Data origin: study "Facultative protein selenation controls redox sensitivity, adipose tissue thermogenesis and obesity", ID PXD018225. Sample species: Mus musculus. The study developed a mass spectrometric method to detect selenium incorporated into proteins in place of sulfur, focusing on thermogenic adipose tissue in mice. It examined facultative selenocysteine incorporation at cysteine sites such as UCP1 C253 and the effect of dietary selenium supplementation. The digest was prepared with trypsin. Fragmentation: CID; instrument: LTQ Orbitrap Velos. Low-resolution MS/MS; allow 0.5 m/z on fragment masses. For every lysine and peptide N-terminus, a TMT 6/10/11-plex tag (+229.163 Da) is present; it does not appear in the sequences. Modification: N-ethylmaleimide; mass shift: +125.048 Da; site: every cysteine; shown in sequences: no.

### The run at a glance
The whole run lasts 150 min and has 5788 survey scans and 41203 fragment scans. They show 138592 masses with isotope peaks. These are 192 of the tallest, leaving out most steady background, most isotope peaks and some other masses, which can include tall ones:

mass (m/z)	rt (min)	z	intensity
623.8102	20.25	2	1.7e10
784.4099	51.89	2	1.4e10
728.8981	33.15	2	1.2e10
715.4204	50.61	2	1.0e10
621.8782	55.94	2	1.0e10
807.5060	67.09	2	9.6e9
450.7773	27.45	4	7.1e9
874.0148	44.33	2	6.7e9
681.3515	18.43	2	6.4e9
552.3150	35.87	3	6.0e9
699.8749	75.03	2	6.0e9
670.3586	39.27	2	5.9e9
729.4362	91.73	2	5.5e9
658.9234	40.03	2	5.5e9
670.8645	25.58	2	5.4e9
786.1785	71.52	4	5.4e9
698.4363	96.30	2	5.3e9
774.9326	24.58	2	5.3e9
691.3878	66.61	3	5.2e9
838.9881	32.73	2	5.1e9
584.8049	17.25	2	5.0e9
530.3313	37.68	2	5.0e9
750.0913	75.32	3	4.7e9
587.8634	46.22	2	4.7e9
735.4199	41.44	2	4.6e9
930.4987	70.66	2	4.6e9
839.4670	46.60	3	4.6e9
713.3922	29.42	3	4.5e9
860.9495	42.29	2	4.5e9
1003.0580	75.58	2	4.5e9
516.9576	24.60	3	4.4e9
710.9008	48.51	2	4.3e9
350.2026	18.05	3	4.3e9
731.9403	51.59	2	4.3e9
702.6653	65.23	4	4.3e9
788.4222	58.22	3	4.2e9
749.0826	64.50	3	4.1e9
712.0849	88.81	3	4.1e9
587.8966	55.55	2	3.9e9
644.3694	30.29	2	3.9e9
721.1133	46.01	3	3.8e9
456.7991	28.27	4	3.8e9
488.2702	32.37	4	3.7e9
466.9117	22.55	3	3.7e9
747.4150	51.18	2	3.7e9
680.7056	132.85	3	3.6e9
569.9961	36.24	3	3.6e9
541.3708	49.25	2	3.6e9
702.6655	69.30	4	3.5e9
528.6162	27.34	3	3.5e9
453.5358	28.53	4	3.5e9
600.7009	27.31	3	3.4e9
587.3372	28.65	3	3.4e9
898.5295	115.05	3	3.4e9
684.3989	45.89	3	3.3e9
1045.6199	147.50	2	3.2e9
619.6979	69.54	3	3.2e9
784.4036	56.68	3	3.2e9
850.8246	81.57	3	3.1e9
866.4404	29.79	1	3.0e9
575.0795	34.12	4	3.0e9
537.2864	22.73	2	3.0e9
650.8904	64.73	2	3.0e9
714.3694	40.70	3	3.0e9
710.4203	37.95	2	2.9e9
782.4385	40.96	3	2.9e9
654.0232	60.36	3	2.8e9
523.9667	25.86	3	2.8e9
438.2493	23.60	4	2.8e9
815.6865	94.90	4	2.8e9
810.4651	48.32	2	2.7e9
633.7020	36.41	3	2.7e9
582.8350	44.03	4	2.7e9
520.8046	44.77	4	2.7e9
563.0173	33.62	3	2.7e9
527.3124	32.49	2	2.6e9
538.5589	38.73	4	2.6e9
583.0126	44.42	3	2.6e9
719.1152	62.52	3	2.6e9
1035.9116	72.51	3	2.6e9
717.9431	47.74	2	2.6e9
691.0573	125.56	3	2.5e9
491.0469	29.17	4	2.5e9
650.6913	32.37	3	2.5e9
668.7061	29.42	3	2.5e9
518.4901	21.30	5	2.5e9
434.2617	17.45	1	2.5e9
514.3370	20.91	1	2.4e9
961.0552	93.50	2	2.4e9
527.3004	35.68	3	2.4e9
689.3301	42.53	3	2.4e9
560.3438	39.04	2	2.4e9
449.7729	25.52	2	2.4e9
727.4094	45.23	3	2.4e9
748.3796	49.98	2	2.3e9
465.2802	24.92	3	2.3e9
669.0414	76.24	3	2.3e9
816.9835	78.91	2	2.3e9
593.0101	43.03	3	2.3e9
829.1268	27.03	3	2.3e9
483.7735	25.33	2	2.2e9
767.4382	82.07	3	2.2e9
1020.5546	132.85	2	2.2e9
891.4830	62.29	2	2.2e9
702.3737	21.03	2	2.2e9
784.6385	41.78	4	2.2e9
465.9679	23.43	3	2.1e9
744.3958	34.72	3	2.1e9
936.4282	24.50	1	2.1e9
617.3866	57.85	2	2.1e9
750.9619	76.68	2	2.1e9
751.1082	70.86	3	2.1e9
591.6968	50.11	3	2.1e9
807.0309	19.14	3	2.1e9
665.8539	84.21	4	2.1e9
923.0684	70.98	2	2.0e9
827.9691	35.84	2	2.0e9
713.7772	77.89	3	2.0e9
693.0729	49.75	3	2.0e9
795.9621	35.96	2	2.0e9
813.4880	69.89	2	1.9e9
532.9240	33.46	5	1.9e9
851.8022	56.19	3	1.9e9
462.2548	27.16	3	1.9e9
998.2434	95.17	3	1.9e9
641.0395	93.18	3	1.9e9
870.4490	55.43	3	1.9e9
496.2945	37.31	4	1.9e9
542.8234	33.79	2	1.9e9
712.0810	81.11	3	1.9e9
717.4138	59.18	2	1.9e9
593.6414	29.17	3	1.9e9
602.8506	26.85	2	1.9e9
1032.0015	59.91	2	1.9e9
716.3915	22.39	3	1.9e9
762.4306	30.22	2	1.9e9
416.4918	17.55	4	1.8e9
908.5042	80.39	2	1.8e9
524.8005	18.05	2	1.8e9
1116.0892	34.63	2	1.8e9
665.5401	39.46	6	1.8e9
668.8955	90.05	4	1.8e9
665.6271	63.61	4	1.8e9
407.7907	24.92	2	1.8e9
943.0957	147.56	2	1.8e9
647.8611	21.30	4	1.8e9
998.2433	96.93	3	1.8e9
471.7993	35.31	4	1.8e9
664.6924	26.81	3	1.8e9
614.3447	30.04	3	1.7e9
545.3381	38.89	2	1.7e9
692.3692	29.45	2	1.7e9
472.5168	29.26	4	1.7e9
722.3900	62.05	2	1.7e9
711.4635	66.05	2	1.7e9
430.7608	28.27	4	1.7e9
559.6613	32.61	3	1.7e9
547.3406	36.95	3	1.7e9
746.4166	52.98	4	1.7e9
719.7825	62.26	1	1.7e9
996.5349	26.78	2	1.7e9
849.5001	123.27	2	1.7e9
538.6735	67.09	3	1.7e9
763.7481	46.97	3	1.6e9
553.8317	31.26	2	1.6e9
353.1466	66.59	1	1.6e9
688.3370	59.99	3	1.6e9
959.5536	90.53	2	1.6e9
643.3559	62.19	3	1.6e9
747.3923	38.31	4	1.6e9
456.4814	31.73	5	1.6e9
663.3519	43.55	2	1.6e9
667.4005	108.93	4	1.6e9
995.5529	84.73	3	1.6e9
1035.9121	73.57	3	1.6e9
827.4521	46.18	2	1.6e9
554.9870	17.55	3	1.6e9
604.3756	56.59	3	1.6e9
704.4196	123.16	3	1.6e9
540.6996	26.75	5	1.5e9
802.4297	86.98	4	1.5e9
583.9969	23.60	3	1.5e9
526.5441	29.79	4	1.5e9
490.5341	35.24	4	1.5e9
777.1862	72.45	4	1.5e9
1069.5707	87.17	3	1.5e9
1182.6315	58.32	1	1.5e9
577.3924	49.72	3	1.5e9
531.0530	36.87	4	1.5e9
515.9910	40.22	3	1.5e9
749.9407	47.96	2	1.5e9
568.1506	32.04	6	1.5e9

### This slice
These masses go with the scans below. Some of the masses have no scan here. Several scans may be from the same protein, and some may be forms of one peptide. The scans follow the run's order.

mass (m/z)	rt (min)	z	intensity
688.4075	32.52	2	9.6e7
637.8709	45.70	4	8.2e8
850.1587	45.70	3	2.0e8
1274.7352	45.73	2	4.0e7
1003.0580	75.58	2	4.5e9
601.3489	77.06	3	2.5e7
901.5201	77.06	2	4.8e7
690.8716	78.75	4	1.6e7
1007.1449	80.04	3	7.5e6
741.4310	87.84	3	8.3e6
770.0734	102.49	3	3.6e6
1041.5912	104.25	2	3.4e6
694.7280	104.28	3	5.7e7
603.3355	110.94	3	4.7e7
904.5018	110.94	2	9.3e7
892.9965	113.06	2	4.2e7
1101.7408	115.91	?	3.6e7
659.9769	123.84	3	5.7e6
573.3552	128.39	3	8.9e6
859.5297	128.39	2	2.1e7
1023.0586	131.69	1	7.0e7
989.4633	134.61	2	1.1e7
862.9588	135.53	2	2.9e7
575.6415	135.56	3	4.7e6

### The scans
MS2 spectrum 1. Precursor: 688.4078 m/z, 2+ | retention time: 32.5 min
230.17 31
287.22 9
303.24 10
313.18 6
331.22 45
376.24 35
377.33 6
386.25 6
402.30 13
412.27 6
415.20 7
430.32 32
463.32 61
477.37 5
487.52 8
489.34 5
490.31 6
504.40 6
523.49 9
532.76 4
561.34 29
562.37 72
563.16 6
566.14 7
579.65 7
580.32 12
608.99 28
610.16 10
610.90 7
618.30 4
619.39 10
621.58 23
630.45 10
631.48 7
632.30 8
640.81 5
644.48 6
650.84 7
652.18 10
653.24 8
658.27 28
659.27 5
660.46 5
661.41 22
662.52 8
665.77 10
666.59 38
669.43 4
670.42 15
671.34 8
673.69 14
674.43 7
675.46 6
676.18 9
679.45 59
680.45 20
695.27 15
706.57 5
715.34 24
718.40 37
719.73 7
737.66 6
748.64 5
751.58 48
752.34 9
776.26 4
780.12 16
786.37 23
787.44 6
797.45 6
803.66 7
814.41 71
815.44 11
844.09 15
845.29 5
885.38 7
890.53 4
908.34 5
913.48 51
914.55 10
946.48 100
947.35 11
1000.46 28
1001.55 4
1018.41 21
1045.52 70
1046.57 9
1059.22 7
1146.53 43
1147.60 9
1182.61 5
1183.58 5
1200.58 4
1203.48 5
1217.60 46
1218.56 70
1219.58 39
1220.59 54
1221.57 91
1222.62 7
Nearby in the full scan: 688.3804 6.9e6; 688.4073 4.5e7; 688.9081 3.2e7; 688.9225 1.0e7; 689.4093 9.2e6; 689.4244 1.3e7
Potential peptides: {"TVCGVVSK": "high"}
Protein: Hexokinase-1 (Hk1, P17710)
Peak assignments: y1 at 376.24; y2 at 463.32; y3 at 562.37; y4 at 661.41; y5 at 718.40; y6 at 946.48; y7 at 1045.52; y7 2+ at 523.49; b1 at 331.22; b2 at 430.32; b3 at 658.27; b4 at 715.34; b5 at 814.41; b6 at 913.48; b7 at 1000.46; y4-NH3 at 644.48; b2-H2O at 412.27; a1 at 303.24; a2 at 402.30; a3 at 630.45; a5 at 786.37; precursor-H2O 2+ at 679.45; y1 13C at 377.33; b3 13C at 659.27; y4 13C at 662.52; b5 13C at 815.44; b6 13C at 914.55; y6 13C at 947.35; b7 13C at 1001.55; y7 13C at 1046.57

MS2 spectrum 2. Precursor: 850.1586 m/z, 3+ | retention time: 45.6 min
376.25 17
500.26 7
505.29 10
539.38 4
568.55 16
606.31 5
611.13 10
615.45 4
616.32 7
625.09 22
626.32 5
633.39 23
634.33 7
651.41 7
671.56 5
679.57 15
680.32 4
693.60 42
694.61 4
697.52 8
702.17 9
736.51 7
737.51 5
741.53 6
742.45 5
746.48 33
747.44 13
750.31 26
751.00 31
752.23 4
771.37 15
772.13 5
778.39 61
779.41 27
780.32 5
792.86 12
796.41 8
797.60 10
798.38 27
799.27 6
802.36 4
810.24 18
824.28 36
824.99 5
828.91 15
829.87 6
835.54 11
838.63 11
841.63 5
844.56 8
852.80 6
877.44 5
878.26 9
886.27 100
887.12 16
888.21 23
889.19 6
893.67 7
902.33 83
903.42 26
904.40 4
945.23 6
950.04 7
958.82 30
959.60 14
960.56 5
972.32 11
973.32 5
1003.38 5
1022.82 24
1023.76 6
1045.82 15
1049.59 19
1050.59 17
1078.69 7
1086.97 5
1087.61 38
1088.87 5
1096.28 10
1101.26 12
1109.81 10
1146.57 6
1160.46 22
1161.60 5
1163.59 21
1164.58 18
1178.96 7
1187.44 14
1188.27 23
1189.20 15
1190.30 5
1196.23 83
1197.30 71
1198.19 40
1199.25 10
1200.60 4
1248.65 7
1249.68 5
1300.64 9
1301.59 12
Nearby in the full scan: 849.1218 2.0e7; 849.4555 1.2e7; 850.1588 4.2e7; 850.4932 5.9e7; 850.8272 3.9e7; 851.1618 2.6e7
Potential peptides: {"TQFGDKIHNFGVIQEK": "high"}
Protein: Very long-chain specific acyl-CoA dehydrogenase, mitochondrial (Acadvl, P50544)
Peak assignments: y1 at 376.25; y2 at 505.29; y3 at 633.39; y4 at 746.48; y7 at 1049.59; y8 at 1163.59; y9 at 1300.64; y11 2+ at 886.27; y13 2+ at 972.32; y14 2+ at 1045.82; y15 2+ at 1109.81; b3 at 606.31; b5 at 778.39; b7 at 1248.65; b7 2+ at 625.09; b8 2+ at 693.60; b10 2+ at 824.28; b12 2+ at 902.33; b13 2+ at 958.82; b14 2+ at 1022.82; y3-NH3 at 616.32; y8-NH3 at 1146.57; b9 2+ or a5 at 750.31; y3 13C at 634.33; y4 13C at 747.44; b5 13C at 779.41; y8 13C at 1164.58; b7 13C at 1249.68

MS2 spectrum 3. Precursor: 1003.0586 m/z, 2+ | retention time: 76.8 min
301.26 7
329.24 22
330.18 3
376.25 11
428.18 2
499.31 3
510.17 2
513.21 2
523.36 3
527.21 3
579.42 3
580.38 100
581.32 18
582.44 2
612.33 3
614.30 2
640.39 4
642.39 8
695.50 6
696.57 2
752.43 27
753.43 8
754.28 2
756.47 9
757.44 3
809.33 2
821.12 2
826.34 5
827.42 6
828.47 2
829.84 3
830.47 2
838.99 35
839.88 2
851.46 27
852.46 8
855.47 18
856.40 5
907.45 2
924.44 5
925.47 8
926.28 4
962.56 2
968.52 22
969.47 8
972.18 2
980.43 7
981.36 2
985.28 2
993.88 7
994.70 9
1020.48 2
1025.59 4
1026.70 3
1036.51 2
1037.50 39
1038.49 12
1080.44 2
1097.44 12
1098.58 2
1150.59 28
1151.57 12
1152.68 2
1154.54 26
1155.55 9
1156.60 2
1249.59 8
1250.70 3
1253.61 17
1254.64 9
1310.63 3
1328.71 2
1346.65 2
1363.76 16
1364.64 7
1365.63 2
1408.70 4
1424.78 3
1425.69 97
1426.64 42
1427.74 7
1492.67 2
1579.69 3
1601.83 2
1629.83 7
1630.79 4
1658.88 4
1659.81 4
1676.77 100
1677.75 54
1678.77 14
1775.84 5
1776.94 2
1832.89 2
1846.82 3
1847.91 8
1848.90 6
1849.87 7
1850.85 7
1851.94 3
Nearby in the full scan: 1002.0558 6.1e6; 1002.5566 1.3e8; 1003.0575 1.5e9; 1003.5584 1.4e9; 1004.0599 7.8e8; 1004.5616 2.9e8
Potential peptides: {"VPSENVLGEVGDGFK": "high"}
Protein: Very long-chain specific acyl-CoA dehydrogenase, mitochondrial (Acadvl, P50544)
Peak assignments: y1 at 376.25; y2 at 523.36; y3 at 580.38; y4 at 695.50; y5 at 752.43; y6 at 851.46; y7 at 980.43; y8 at 1037.50; y9 at 1150.59; y10 at 1249.59; y11 at 1363.76; y13 at 1579.69; y14 at 1676.77; y14 2+ at 838.99; b1 at 329.24; b4 at 642.39; b5 at 756.47; b6 at 855.47; b7 at 968.52; b8 at 1025.59; b9 at 1154.54; b10 at 1253.61; b11 at 1310.63; b12 at 1425.69; b14 at 1629.83; y11-NH3 at 1346.65; y14-H2O at 1658.88; b12-NH3 at 1408.70; a1 at 301.26; a4 at 614.30; a6 at 827.42; y3 13C at 581.32; y4 13C at 696.57; y5 13C at 753.43; b5 13C at 757.44; y6 13C at 852.46; b6 13C at 856.40; b7 13C at 969.47; y7 13C at 981.36; b8 13C at 1026.70; y8 13C at 1038.49; y9 13C at 1151.57; b9 13C at 1155.55; y10 13C at 1250.70; b10 13C at 1254.64; y11 13C at 1364.64; b12 13C at 1426.64; b14 13C at 1630.79; y14 13C at 1677.75

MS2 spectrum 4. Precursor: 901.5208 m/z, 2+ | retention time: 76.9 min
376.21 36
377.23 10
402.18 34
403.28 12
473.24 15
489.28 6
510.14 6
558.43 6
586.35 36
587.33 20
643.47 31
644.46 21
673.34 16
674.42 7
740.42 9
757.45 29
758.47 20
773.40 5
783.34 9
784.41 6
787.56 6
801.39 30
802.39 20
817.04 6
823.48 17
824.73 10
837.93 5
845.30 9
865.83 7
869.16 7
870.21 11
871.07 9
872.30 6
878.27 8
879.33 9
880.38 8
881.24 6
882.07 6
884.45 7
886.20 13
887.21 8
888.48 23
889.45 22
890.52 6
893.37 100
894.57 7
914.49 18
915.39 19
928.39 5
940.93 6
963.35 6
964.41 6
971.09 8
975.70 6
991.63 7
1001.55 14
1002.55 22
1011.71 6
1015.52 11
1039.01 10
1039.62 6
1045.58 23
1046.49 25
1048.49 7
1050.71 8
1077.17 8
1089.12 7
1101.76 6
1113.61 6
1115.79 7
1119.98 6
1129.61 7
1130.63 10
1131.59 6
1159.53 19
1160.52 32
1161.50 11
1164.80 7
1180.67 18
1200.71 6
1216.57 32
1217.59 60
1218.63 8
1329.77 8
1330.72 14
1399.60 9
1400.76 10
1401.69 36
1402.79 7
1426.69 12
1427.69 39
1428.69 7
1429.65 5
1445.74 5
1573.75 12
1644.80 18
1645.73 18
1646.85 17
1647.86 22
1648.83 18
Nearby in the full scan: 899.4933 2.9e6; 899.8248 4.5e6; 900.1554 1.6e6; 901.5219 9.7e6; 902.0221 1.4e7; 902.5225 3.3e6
Potential peptides: {"GDALSQLMNGPIK": "high"}
Protein: Retinoid-inducible serine carboxypeptidase (Scpep1, Q920A5)
Peak assignments: y1 at 376.21; y2 at 489.28; y4 at 643.47; y5 at 757.45; y6 at 888.48; y7 at 1001.55; y8 at 1129.61; y10 at 1329.77; y11 at 1400.76; b2 at 402.18; b3 at 473.24; b5 at 673.34; b6 at 801.39; b7 at 914.49; b8 at 1045.58; b9 at 1159.53; b12 at 1426.69; y5-NH3 at 740.42; b6-H2O at 783.34; a4 at 558.43; a6 at 773.40; y3 or b4 at 586.35; y9 or b10 at 1216.57; precursor-NH3 2+ at 893.37; y1 13C at 377.23; b2 13C at 403.28; b5 13C at 674.42

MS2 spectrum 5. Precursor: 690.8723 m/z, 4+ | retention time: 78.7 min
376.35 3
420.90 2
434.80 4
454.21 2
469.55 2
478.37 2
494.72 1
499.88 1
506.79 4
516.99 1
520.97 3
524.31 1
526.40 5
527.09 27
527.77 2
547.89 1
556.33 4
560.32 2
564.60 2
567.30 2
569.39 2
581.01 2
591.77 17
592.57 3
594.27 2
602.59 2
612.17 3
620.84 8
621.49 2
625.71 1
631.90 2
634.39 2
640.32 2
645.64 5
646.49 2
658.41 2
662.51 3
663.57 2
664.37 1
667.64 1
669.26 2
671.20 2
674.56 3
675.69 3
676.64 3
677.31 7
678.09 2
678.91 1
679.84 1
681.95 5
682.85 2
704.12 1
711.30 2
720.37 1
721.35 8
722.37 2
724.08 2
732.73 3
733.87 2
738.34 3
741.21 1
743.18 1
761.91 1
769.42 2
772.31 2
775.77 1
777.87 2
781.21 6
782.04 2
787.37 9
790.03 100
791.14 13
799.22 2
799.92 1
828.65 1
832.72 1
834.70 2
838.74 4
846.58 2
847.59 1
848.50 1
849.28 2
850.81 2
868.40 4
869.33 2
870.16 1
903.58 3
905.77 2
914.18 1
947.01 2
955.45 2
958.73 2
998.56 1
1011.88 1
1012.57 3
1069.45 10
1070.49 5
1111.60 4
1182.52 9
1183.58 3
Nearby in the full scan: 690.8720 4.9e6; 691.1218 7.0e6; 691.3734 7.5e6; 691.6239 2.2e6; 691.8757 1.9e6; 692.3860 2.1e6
Potential peptides: {"FEGTGFSNIPQLIDHHFNTK": "high"}
Protein: Tyrosine-protein kinase Fer (Fer, P70451)
Peak assignments: y1 at 376.35; y4 at 738.34; y6 at 1012.57; y6 2+ at 506.79; y8 2+ at 620.84; y9 2+ at 677.31; y11 2+ at 790.03; y11 3+ at 527.09; y12 2+ at 846.58; y13 2+ at 903.58; b5 at 721.35; b6 at 868.40; b7 at 955.45; b8 at 1069.45; b9 at 1182.52; b9 2+ at 591.77; b10 2+ at 640.32; b5 13C at 722.37; b6 13C at 869.33; b8 13C at 1070.49

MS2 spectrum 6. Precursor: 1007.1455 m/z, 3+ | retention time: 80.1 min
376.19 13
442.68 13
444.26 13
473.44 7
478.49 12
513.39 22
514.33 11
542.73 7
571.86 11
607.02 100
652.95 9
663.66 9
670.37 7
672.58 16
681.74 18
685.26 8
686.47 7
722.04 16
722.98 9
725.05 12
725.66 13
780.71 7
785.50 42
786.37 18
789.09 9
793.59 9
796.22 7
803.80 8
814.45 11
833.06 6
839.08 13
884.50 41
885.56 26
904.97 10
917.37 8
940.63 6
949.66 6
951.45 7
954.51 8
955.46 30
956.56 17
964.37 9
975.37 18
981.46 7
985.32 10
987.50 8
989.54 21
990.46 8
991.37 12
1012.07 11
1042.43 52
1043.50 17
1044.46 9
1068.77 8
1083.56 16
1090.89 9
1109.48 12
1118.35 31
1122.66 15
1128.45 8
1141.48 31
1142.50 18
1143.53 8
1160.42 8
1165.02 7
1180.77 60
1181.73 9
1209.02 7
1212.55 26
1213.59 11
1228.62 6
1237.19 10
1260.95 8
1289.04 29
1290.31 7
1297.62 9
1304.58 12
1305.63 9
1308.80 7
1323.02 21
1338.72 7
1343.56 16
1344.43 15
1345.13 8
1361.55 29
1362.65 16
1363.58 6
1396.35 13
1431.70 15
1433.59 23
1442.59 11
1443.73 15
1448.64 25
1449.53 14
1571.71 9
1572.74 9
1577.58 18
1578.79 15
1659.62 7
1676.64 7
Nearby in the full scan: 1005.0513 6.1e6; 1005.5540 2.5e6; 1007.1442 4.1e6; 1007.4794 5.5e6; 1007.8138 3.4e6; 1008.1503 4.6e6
Potential peptides: {"DVPEDVAQEMVESGYVCEGDHK": "high"}
Protein: Serine/threonine-protein kinase WNK1 (Wnk1, P83741)
Peak assignments: y1 at 376.19; y4 at 685.26; y5 at 814.45; y6 at 1042.43; y7 at 1141.48; y8 at 1304.58; y8 2+ at 652.95; y9 at 1361.55; y10 at 1448.64; y11 at 1577.58; y12 at 1676.64; y12 2+ at 839.08; y16 2+ at 1068.77; y17 2+ at 1118.35; y20 2+ at 1289.04; b2 at 444.26; b4 at 670.37; b5 at 785.50; b6 at 884.50; b7 at 955.46; b8 at 1083.56; b9 at 1212.55; b9 2+ at 607.02; b10 at 1343.56; b11 at 1442.59; b11 2+ at 722.04; b12 at 1571.71; b16 2+ at 989.54; b21 2+ at 1323.02; y12-NH3 at 1659.62; y2 or a3 at 513.39; b6 13C at 885.56; b7 13C at 956.56; y6 13C at 1043.50; y7 13C at 1142.50; b9 13C at 1213.59; y8 13C at 1305.63; b10 13C at 1344.43; y9 13C at 1362.65; y10 13C at 1449.53; b12 13C at 1572.74

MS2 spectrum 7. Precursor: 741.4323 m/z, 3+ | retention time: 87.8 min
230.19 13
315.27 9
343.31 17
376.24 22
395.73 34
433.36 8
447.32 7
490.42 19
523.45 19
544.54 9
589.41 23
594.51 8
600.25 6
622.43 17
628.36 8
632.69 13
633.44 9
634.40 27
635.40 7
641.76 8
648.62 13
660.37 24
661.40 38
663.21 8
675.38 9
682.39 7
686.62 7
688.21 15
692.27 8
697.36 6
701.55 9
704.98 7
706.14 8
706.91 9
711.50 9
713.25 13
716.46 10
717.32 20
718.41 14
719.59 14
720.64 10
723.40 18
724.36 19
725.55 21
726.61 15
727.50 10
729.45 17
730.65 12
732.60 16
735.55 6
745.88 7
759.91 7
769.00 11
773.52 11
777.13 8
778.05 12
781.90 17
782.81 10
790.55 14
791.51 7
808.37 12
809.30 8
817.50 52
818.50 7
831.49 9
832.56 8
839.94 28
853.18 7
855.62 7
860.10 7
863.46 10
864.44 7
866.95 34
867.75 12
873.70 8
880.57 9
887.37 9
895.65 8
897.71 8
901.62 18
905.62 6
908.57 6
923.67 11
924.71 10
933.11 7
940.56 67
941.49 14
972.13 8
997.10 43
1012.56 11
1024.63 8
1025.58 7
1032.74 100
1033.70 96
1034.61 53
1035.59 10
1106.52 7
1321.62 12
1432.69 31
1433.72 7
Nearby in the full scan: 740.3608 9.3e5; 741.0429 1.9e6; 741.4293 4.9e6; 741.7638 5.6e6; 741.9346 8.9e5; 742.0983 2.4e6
Potential peptides: {"LFVALQGCMDKGK": "high"}
Protein: Very long-chain specific acyl-CoA dehydrogenase, mitochondrial (Acadvl, P50544)
Peak assignments: y1 at 376.24; y2 at 433.36; y3 at 790.55; y3 2+ at 395.73; y4 at 905.62; y7 at 1321.62; y7 2+ at 661.40; y8 2+ at 725.55; y9 2+ at 781.90; y10 2+ at 817.50; y11 2+ at 866.95; y12 2+ at 940.56; b1 at 343.31; b2 at 490.42; b3 at 589.41; b4 at 660.37; b5 at 773.52; b6 at 901.62; b10 at 1432.69; b11 2+ at 895.65; a1 at 315.27; precursor-H2O 3+ at 735.55; y3 13C at 791.51; b10 13C at 1433.72

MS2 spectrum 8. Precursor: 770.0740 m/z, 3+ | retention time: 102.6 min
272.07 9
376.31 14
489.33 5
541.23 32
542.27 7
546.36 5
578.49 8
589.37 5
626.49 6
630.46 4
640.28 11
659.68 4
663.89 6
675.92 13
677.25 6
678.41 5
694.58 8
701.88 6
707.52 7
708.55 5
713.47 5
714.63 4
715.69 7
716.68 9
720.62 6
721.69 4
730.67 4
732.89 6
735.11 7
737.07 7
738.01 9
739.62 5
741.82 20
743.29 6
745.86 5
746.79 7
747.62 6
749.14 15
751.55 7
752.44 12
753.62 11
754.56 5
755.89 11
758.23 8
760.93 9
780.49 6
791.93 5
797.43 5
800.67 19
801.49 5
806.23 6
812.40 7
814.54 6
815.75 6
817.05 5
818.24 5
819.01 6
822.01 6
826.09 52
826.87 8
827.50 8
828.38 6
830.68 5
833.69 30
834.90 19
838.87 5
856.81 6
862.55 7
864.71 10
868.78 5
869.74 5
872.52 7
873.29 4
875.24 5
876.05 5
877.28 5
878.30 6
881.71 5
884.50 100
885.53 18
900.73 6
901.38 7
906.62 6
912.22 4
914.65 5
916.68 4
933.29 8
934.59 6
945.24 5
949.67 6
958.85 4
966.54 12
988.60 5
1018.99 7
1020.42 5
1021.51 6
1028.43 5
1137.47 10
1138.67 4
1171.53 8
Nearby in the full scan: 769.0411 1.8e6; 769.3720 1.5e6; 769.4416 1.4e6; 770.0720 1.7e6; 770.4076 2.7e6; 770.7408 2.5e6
Potential peptides: {"ISASNAVCAPLTWVPGDPR": "fairly high"}
Protein: Mediator of RNA polymerase II transcription subunit 4 (Med4, Q9CQA5)
Peak assignments: y2 at 272.07; y5 at 541.23; y6 at 640.28; y10 at 1137.47; b7 at 872.52; b9 at 1171.53; b12 2+ at 741.82; b14 2+ at 884.50; b15 2+ at 933.29; b13-H2O 2+ at 826.09; y5 13C at 542.27

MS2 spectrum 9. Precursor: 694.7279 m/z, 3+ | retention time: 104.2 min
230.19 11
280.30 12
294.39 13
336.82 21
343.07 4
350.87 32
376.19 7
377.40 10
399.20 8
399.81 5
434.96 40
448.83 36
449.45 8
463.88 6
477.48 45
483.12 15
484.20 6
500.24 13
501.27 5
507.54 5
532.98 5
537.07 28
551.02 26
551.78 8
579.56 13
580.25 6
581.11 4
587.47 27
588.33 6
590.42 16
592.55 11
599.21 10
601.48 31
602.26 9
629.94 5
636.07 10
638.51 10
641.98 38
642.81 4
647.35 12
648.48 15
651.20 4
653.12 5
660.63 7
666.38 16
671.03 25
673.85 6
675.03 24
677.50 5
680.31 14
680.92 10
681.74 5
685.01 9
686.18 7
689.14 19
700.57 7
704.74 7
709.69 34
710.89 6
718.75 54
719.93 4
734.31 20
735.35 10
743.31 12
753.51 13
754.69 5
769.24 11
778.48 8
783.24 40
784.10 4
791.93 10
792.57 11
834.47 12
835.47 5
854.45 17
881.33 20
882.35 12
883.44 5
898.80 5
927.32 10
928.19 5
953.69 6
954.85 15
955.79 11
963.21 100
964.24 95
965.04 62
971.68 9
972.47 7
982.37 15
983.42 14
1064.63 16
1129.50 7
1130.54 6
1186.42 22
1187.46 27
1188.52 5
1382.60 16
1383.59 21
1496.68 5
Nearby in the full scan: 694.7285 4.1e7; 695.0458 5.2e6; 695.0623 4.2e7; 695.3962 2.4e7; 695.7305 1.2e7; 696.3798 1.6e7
Potential peptides: {"KLPVGFTFSFPCR": "high"}
Protein: Hexokinase-1 (Hk1, P17710)
Peak assignments: y3 at 500.24; y4 at 647.35; y5 at 734.31; y6 at 881.33; y7 at 982.37; y8 at 1129.50; y9 at 1186.42; y11 at 1382.60; b1 at 587.47; b1 2+ at 294.39; b2 at 700.57; b2 2+ at 350.87; b3 2+ at 399.20; b4 2+ at 448.83; b5 at 953.69; b5 2+ at 477.48; b6 2+ at 551.02; b7 2+ at 601.48; b8 2+ at 675.03; b9 2+ at 718.75; b10 2+ at 791.93; b12 2+ at 954.85; b7-H2O 2+ at 592.55; b9-H2O 2+ at 709.69; y3 13C at 501.27; b1 13C at 588.33; y5 13C at 735.35; y6 13C at 882.35; y8 13C at 1130.54

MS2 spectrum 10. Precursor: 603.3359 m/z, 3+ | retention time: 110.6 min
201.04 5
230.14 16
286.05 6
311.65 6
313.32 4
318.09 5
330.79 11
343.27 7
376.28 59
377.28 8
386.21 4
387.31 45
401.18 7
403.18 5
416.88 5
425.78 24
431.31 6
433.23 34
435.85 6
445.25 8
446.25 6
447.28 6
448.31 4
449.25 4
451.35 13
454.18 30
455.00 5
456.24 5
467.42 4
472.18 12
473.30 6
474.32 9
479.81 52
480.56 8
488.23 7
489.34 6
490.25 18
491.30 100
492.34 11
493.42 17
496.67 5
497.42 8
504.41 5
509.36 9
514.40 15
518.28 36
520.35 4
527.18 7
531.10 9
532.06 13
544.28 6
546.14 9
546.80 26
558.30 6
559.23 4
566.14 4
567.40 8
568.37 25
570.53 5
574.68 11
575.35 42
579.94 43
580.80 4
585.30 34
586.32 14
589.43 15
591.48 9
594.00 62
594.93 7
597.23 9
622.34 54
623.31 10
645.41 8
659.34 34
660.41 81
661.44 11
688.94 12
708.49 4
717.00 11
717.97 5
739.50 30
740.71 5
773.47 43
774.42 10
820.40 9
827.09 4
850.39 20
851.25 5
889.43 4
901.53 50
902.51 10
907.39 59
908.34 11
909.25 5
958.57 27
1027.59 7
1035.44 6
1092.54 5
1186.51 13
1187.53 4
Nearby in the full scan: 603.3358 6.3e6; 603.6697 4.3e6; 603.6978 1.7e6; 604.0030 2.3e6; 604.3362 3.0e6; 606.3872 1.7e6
Against scan 7, this peptide measures about 414.29 Da lighter. Shared peaks include that scan's b1, b2, b3, b4, b5, b6 and y1. Shifted by that mass, divided by the ion's charge: scan 7's y4 to 491.30 (y2 here), y7 to 907.39 (y5 here), y7 2+ to 454.18 (y5 2+ here), y8 2+ to 518.28 (y6 2+ here), y9 2+ to 574.68 (y7 2+ here).
Potential peptides: {"LFVALQGCMDK": "high"}
Protein: Very long-chain specific acyl-CoA dehydrogenase, mitochondrial (Acadvl, P50544)
Peak assignments: y1 at 376.28; y2 at 491.30; y3 at 622.34; y3 2+ at 311.65; y4 at 850.39; y4 2+ at 425.78; y5 at 907.39; y5 2+ at 454.18; y6 at 1035.44; y6 2+ at 518.28; y7 2+ at 574.68; b1 at 343.27; b2 at 490.25; b3 at 589.43; b4 at 660.41; b5 at 773.47; b5 2+ at 387.31; b6 at 901.53; b6 2+ at 451.35; b7 at 958.57; b7 2+ at 479.81; b8 at 1186.51; b8 2+ at 594.00; b9 2+ at 659.34; b10 2+ at 717.00; y2-NH3 at 474.32; y5-H2O at 889.43; y6-H2O 2+ at 509.36; y1 13C at 377.28; y2 13C at 492.34; y3 13C at 623.31; b4 13C at 661.44; b5 13C at 774.42; y4 13C at 851.25; b6 13C at 902.51; y5 13C at 908.34; b8 13C at 1187.53

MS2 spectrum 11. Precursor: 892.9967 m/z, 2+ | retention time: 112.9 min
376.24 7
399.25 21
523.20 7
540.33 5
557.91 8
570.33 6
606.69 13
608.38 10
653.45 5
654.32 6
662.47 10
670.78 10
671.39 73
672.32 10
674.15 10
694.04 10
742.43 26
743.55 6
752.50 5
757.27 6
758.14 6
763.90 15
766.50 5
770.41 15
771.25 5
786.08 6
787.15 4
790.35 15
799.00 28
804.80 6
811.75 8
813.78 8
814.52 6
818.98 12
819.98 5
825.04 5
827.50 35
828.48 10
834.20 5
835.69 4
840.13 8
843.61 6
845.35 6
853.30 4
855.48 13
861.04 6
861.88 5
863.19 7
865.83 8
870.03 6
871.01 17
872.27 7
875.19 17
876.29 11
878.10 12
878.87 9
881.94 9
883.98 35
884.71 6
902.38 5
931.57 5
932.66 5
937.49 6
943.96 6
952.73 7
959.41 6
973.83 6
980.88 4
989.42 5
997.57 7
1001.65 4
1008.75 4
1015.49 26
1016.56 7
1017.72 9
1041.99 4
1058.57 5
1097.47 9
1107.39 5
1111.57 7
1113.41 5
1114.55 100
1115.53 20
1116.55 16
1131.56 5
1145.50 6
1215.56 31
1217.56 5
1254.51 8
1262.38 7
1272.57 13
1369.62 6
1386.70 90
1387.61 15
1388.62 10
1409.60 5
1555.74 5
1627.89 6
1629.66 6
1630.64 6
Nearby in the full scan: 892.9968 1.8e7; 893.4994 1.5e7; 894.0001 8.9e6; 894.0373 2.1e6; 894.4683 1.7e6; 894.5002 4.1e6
Potential peptides: {"AMVE(+14.02)NGGLVTGNPLGI": "medium"}
Protein: Very long-chain specific acyl-CoA dehydrogenase, mitochondrial (Acadvl, P50544), if the peptide is right
Peak assignments: y4 at 399.25; y6 at 570.33; y7 at 671.39; y12 at 1111.57; b6 at 845.35; b7 at 902.38; b8 at 1015.49; b9 at 1114.55; b10 at 1215.56; b11 at 1272.57; b12 at 1386.70; y7-NH3 at 654.32; y8-H2O at 752.50; b6-H2O at 827.50; b9-NH3 at 1097.47; b12-NH3 at 1369.62; y8 or b5-H2O at 770.41; precursor-H2O 2+ at 883.98; y7 13C at 672.32; b8 13C at 1016.56; b9 13C at 1115.53; b12 13C at 1387.61

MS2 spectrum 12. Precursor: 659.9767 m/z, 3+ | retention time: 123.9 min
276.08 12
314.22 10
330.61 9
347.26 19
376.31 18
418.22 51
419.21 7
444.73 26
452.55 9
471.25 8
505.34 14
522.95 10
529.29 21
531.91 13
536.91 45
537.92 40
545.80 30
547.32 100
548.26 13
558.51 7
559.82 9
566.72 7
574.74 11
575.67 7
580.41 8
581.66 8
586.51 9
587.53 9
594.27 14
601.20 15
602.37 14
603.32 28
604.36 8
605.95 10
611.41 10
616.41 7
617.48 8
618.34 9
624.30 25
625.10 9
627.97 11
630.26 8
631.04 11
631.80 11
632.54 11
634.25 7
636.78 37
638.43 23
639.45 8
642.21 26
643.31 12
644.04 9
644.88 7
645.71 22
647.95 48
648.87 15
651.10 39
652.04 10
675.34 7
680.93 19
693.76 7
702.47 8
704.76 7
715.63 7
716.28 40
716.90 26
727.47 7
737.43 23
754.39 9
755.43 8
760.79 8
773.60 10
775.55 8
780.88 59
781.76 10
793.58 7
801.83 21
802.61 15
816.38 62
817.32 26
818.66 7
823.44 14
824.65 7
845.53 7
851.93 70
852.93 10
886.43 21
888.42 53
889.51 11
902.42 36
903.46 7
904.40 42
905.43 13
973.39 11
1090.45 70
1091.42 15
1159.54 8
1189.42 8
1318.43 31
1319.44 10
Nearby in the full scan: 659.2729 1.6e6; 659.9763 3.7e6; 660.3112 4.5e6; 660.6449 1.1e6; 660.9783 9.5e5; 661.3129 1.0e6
Potential peptides: {"MLCDSWCIEAATR": "high"}
Protein: Very long-chain specific acyl-CoA dehydrogenase, mitochondrial (Acadvl, P50544)
Peak assignments: y2 at 276.08; y3 at 347.26; y4 at 418.22; y5 at 547.32; y6 2+ at 330.61; y7 at 888.42; y7 2+ at 444.73; b3 at 702.47; b5 at 904.40; b6 at 1090.45; b6 2+ at 545.80; b7 at 1318.43; b8 2+ at 716.28; b9 2+ at 780.88; b10 2+ at 816.38; b11 2+ at 851.93; b12 2+ at 902.42; b5-H2O at 886.43; b6-H2O 2+ at 536.91; y4 13C at 419.21; y5 13C at 548.26; y7 13C at 889.51; b5 13C at 905.43; b6 13C at 1091.42; b7 13C at 1319.44

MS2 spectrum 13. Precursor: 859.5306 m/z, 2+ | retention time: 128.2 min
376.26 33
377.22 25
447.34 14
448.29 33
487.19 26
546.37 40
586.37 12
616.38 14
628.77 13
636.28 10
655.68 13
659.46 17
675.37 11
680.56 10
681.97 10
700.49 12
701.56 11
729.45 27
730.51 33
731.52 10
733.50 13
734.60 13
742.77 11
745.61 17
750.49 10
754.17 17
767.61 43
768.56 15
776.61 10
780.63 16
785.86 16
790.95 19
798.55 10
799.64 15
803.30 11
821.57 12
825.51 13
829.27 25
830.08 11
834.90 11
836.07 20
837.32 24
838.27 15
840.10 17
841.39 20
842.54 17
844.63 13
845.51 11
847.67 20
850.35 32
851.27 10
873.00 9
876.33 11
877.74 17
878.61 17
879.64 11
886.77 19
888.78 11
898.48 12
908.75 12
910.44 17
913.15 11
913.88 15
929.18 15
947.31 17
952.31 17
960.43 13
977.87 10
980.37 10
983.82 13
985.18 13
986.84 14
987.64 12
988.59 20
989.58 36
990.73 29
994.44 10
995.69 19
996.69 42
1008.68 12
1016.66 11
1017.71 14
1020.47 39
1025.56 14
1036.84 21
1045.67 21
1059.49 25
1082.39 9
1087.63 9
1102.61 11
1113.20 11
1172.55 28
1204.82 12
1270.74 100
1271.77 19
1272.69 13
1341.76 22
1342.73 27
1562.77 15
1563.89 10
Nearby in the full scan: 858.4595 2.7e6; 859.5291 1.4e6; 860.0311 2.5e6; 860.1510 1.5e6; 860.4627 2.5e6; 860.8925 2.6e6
Potential peptides: {"FAPAIMQALGIK": "high"}
Protein: Threonine synthase-like 1 (Thnsl1, Q8BH55)
Peak assignments: y1 at 376.26; y3 at 546.37; y4 at 659.46; y5 at 730.51; y7 at 989.58; y8 at 1102.61; y10 at 1270.74; y11 at 1341.76; b1 at 377.22; b2 at 448.29; b4 at 616.38; b5 at 729.45; b7 at 988.59; b8 at 1059.49; b11 at 1342.73; precursor-H2O 2+ at 850.35; y5 13C at 731.52; y7 13C at 990.73; y10 13C at 1271.77

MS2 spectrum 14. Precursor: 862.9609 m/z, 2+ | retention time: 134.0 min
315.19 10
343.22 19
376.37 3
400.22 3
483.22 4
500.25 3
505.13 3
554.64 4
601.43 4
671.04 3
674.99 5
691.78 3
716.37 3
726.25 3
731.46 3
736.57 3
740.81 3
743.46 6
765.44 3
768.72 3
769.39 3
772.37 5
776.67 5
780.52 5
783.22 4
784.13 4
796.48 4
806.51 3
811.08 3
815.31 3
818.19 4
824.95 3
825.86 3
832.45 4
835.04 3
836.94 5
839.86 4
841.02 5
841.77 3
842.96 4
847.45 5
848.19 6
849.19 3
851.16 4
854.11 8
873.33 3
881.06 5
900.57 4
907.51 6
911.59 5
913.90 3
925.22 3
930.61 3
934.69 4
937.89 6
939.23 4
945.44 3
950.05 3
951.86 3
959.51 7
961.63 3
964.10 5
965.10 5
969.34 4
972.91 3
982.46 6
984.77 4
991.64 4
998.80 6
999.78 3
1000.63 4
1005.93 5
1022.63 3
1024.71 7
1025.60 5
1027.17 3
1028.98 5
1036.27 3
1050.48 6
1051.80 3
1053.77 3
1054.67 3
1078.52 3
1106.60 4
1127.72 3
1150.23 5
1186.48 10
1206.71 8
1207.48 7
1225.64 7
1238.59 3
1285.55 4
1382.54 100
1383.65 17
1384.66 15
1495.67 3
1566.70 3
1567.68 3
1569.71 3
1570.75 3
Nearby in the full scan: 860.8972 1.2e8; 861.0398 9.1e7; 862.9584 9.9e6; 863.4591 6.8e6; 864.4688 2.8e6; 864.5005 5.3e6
Against scan 9, this peptide measures about 357.25 Da lighter. The peaks in common include scan 9's y3, y7, y9 and y11. Moved by the same mass: that scan's b2 to 343.22 (b1 here).
Potential peptides: {"LPVGFTFSFPCR": "high"}
Protein: Hexokinase-1 (Hk1, P17710)
Peak assignments: y3 at 500.25; y7 at 982.46; y9 at 1186.48; y10 at 1285.55; y11 at 1382.54; b1 at 343.22; b5 at 743.46; b7 at 991.64; b8 at 1078.52; b9 at 1225.64; y5-H2O at 716.37; a1 at 315.19; precursor-H2O 2+ at 854.11; y11 13C at 1383.65

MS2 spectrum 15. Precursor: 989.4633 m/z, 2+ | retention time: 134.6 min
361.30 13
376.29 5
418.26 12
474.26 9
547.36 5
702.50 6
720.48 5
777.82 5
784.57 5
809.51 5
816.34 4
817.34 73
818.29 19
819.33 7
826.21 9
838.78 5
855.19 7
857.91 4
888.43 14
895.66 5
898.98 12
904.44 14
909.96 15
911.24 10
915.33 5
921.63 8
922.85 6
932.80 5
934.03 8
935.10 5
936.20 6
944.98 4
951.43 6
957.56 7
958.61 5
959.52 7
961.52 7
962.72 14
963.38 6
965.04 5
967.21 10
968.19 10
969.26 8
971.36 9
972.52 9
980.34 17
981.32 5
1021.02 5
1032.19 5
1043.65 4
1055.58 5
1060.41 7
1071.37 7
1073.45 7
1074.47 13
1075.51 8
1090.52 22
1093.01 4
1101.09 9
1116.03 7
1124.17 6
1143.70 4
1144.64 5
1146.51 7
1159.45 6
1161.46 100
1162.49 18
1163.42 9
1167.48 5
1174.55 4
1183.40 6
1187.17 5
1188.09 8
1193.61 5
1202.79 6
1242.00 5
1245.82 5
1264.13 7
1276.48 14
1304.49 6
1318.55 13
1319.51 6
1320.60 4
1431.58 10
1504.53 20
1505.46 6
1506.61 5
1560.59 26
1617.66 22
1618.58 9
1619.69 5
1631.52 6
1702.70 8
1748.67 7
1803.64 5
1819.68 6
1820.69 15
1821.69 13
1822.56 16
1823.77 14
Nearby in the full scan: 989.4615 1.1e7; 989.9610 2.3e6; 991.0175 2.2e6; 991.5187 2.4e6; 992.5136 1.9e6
Same neutral mass as scan 12, at another charge, but 11 min later. Shared peaks include scan 12's b5, b6, b7, y4, y5 and y7.
Potential peptides: {"MLCDSWCIEAATR": "high"}
Protein: Very long-chain specific acyl-CoA dehydrogenase, mitochondrial (Acadvl, P50544)
Peak assignments: y4 at 418.26; y5 at 547.36; y7 at 888.43; y8 at 1074.47; y9 at 1161.46; y10 at 1276.48; y11 at 1504.53; y12 at 1617.66; y12 2+ at 809.51; b1 at 361.30; b2 at 474.26; b4 at 817.34; b5 at 904.44; b6 at 1090.52; b7 at 1318.55; b8 at 1431.58; b9 at 1560.59; b11 at 1702.70; b12 at 1803.64; precursor-H2O 2+ at 980.34; b4 13C at 818.29; y8 13C at 1075.51; y9 13C at 1162.49; b7 13C at 1319.51; y11 13C at 1505.46; y12 13C at 1618.58

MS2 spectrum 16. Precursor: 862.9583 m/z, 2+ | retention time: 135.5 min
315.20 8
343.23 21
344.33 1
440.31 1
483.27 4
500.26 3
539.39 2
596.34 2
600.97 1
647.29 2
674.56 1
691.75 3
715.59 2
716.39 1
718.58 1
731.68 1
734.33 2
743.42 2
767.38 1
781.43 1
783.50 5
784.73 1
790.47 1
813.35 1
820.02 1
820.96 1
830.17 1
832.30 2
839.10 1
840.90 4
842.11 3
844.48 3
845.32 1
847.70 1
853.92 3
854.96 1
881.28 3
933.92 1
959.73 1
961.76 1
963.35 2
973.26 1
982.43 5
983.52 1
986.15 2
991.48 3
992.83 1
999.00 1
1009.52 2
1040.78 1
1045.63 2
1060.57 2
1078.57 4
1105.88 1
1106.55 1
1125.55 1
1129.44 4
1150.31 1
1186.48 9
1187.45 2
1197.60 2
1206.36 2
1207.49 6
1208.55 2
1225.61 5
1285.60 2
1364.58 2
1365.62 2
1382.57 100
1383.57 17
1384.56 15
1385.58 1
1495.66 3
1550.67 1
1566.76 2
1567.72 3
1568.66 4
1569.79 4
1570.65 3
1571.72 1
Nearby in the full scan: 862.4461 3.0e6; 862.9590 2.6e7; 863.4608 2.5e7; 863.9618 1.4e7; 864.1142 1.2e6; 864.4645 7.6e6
The same precursor as scan 14, but 2 min later. Recurring here: that scan's b7, b8, b9, y3, y7, y9, y10 and y11.
Potential peptides: {"LPVGFTFSFPCR": "high"}
Protein: Hexokinase-1 (Hk1, P17710)
Peak assignments: y3 at 500.26; y4 at 647.29; y6 at 881.28; y7 at 982.43; y8 at 1129.44; y9 at 1186.48; y10 at 1285.60; y11 at 1382.57; y11 2+ at 691.75; b1 at 343.23; b3 at 539.39; b4 at 596.34; b5 at 743.42; b6 at 844.48; b7 at 991.48; b8 at 1078.57; b9 at 1225.61; y11-H2O at 1364.58; b9-H2O at 1207.49; a1 at 315.20; precursor-H2O 2+ at 853.92; b6 13C at 845.32; y7 13C at 983.52; y9 13C at 1187.45; b9-H2O 13C at 1208.55; y11 13C at 1383.57

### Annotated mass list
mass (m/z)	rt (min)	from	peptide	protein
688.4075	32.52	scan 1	TVCGVVSK	Hk1
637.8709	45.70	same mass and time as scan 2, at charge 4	TQFGDKIHNFGVIQEK	Acadvl
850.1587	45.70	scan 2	TQFGDKIHNFGVIQEK	Acadvl
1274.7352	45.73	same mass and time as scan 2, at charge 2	TQFGDKIHNFGVIQEK	Acadvl
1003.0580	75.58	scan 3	VPSENVLGEVGDGFK	Acadvl
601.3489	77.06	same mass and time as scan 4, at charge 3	GDALSQLMNGPIK	Scpep1
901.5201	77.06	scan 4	GDALSQLMNGPIK	Scpep1
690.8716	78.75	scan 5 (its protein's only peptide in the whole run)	FEGTGFSNIPQLIDHHFNTK	Fer (rests on one peptide)
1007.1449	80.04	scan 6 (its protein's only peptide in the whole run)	DVPEDVAQEMVESGYVCEGDHK	Wnk1 (rests on one peptide)
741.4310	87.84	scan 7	LFVALQGCMDKGK	Acadvl
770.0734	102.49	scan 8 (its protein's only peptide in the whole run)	ISASNAVCAPLTWVPGDPR	Med4 (rests on one peptide)
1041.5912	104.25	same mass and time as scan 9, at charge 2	KLPVGFTFSFPCR	Hk1
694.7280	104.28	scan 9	KLPVGFTFSFPCR	Hk1
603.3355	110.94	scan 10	LFVALQGCMDK	Acadvl
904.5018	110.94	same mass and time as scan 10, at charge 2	LFVALQGCMDK	Acadvl
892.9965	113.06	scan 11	AMVE(+14.02)NGGLVTGNPLGI (uncertain)	Acadvl, if the peptide is right
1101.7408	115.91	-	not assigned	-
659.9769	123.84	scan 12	MLCDSWCIEAATR	Acadvl
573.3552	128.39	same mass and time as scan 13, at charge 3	FAPAIMQALGIK	Thnsl1
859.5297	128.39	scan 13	FAPAIMQALGIK	Thnsl1
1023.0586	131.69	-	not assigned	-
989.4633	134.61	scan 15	MLCDSWCIEAATR	Acadvl
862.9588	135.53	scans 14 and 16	LPVGFTFSFPCR	Hk1
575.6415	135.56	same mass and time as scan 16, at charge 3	LPVGFTFSFPCR	Hk1

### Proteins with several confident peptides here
- Scans 1, 9, 14 and 16: 3 peptides of Hexokinase-1 (Hk1, P17710). These scans cover residues 203-215 and 877-884 of its 974 residues.
- Scans 2, 3, 7, 10, 12 and 15: 5 peptides of Very long-chain specific acyl-CoA dehydrogenase, mitochondrial (Acadvl, P50544). These scans cover residues 318-332, 368-383, 471-483 and 602-614 of its 656 residues. Scan 11 may belong here too.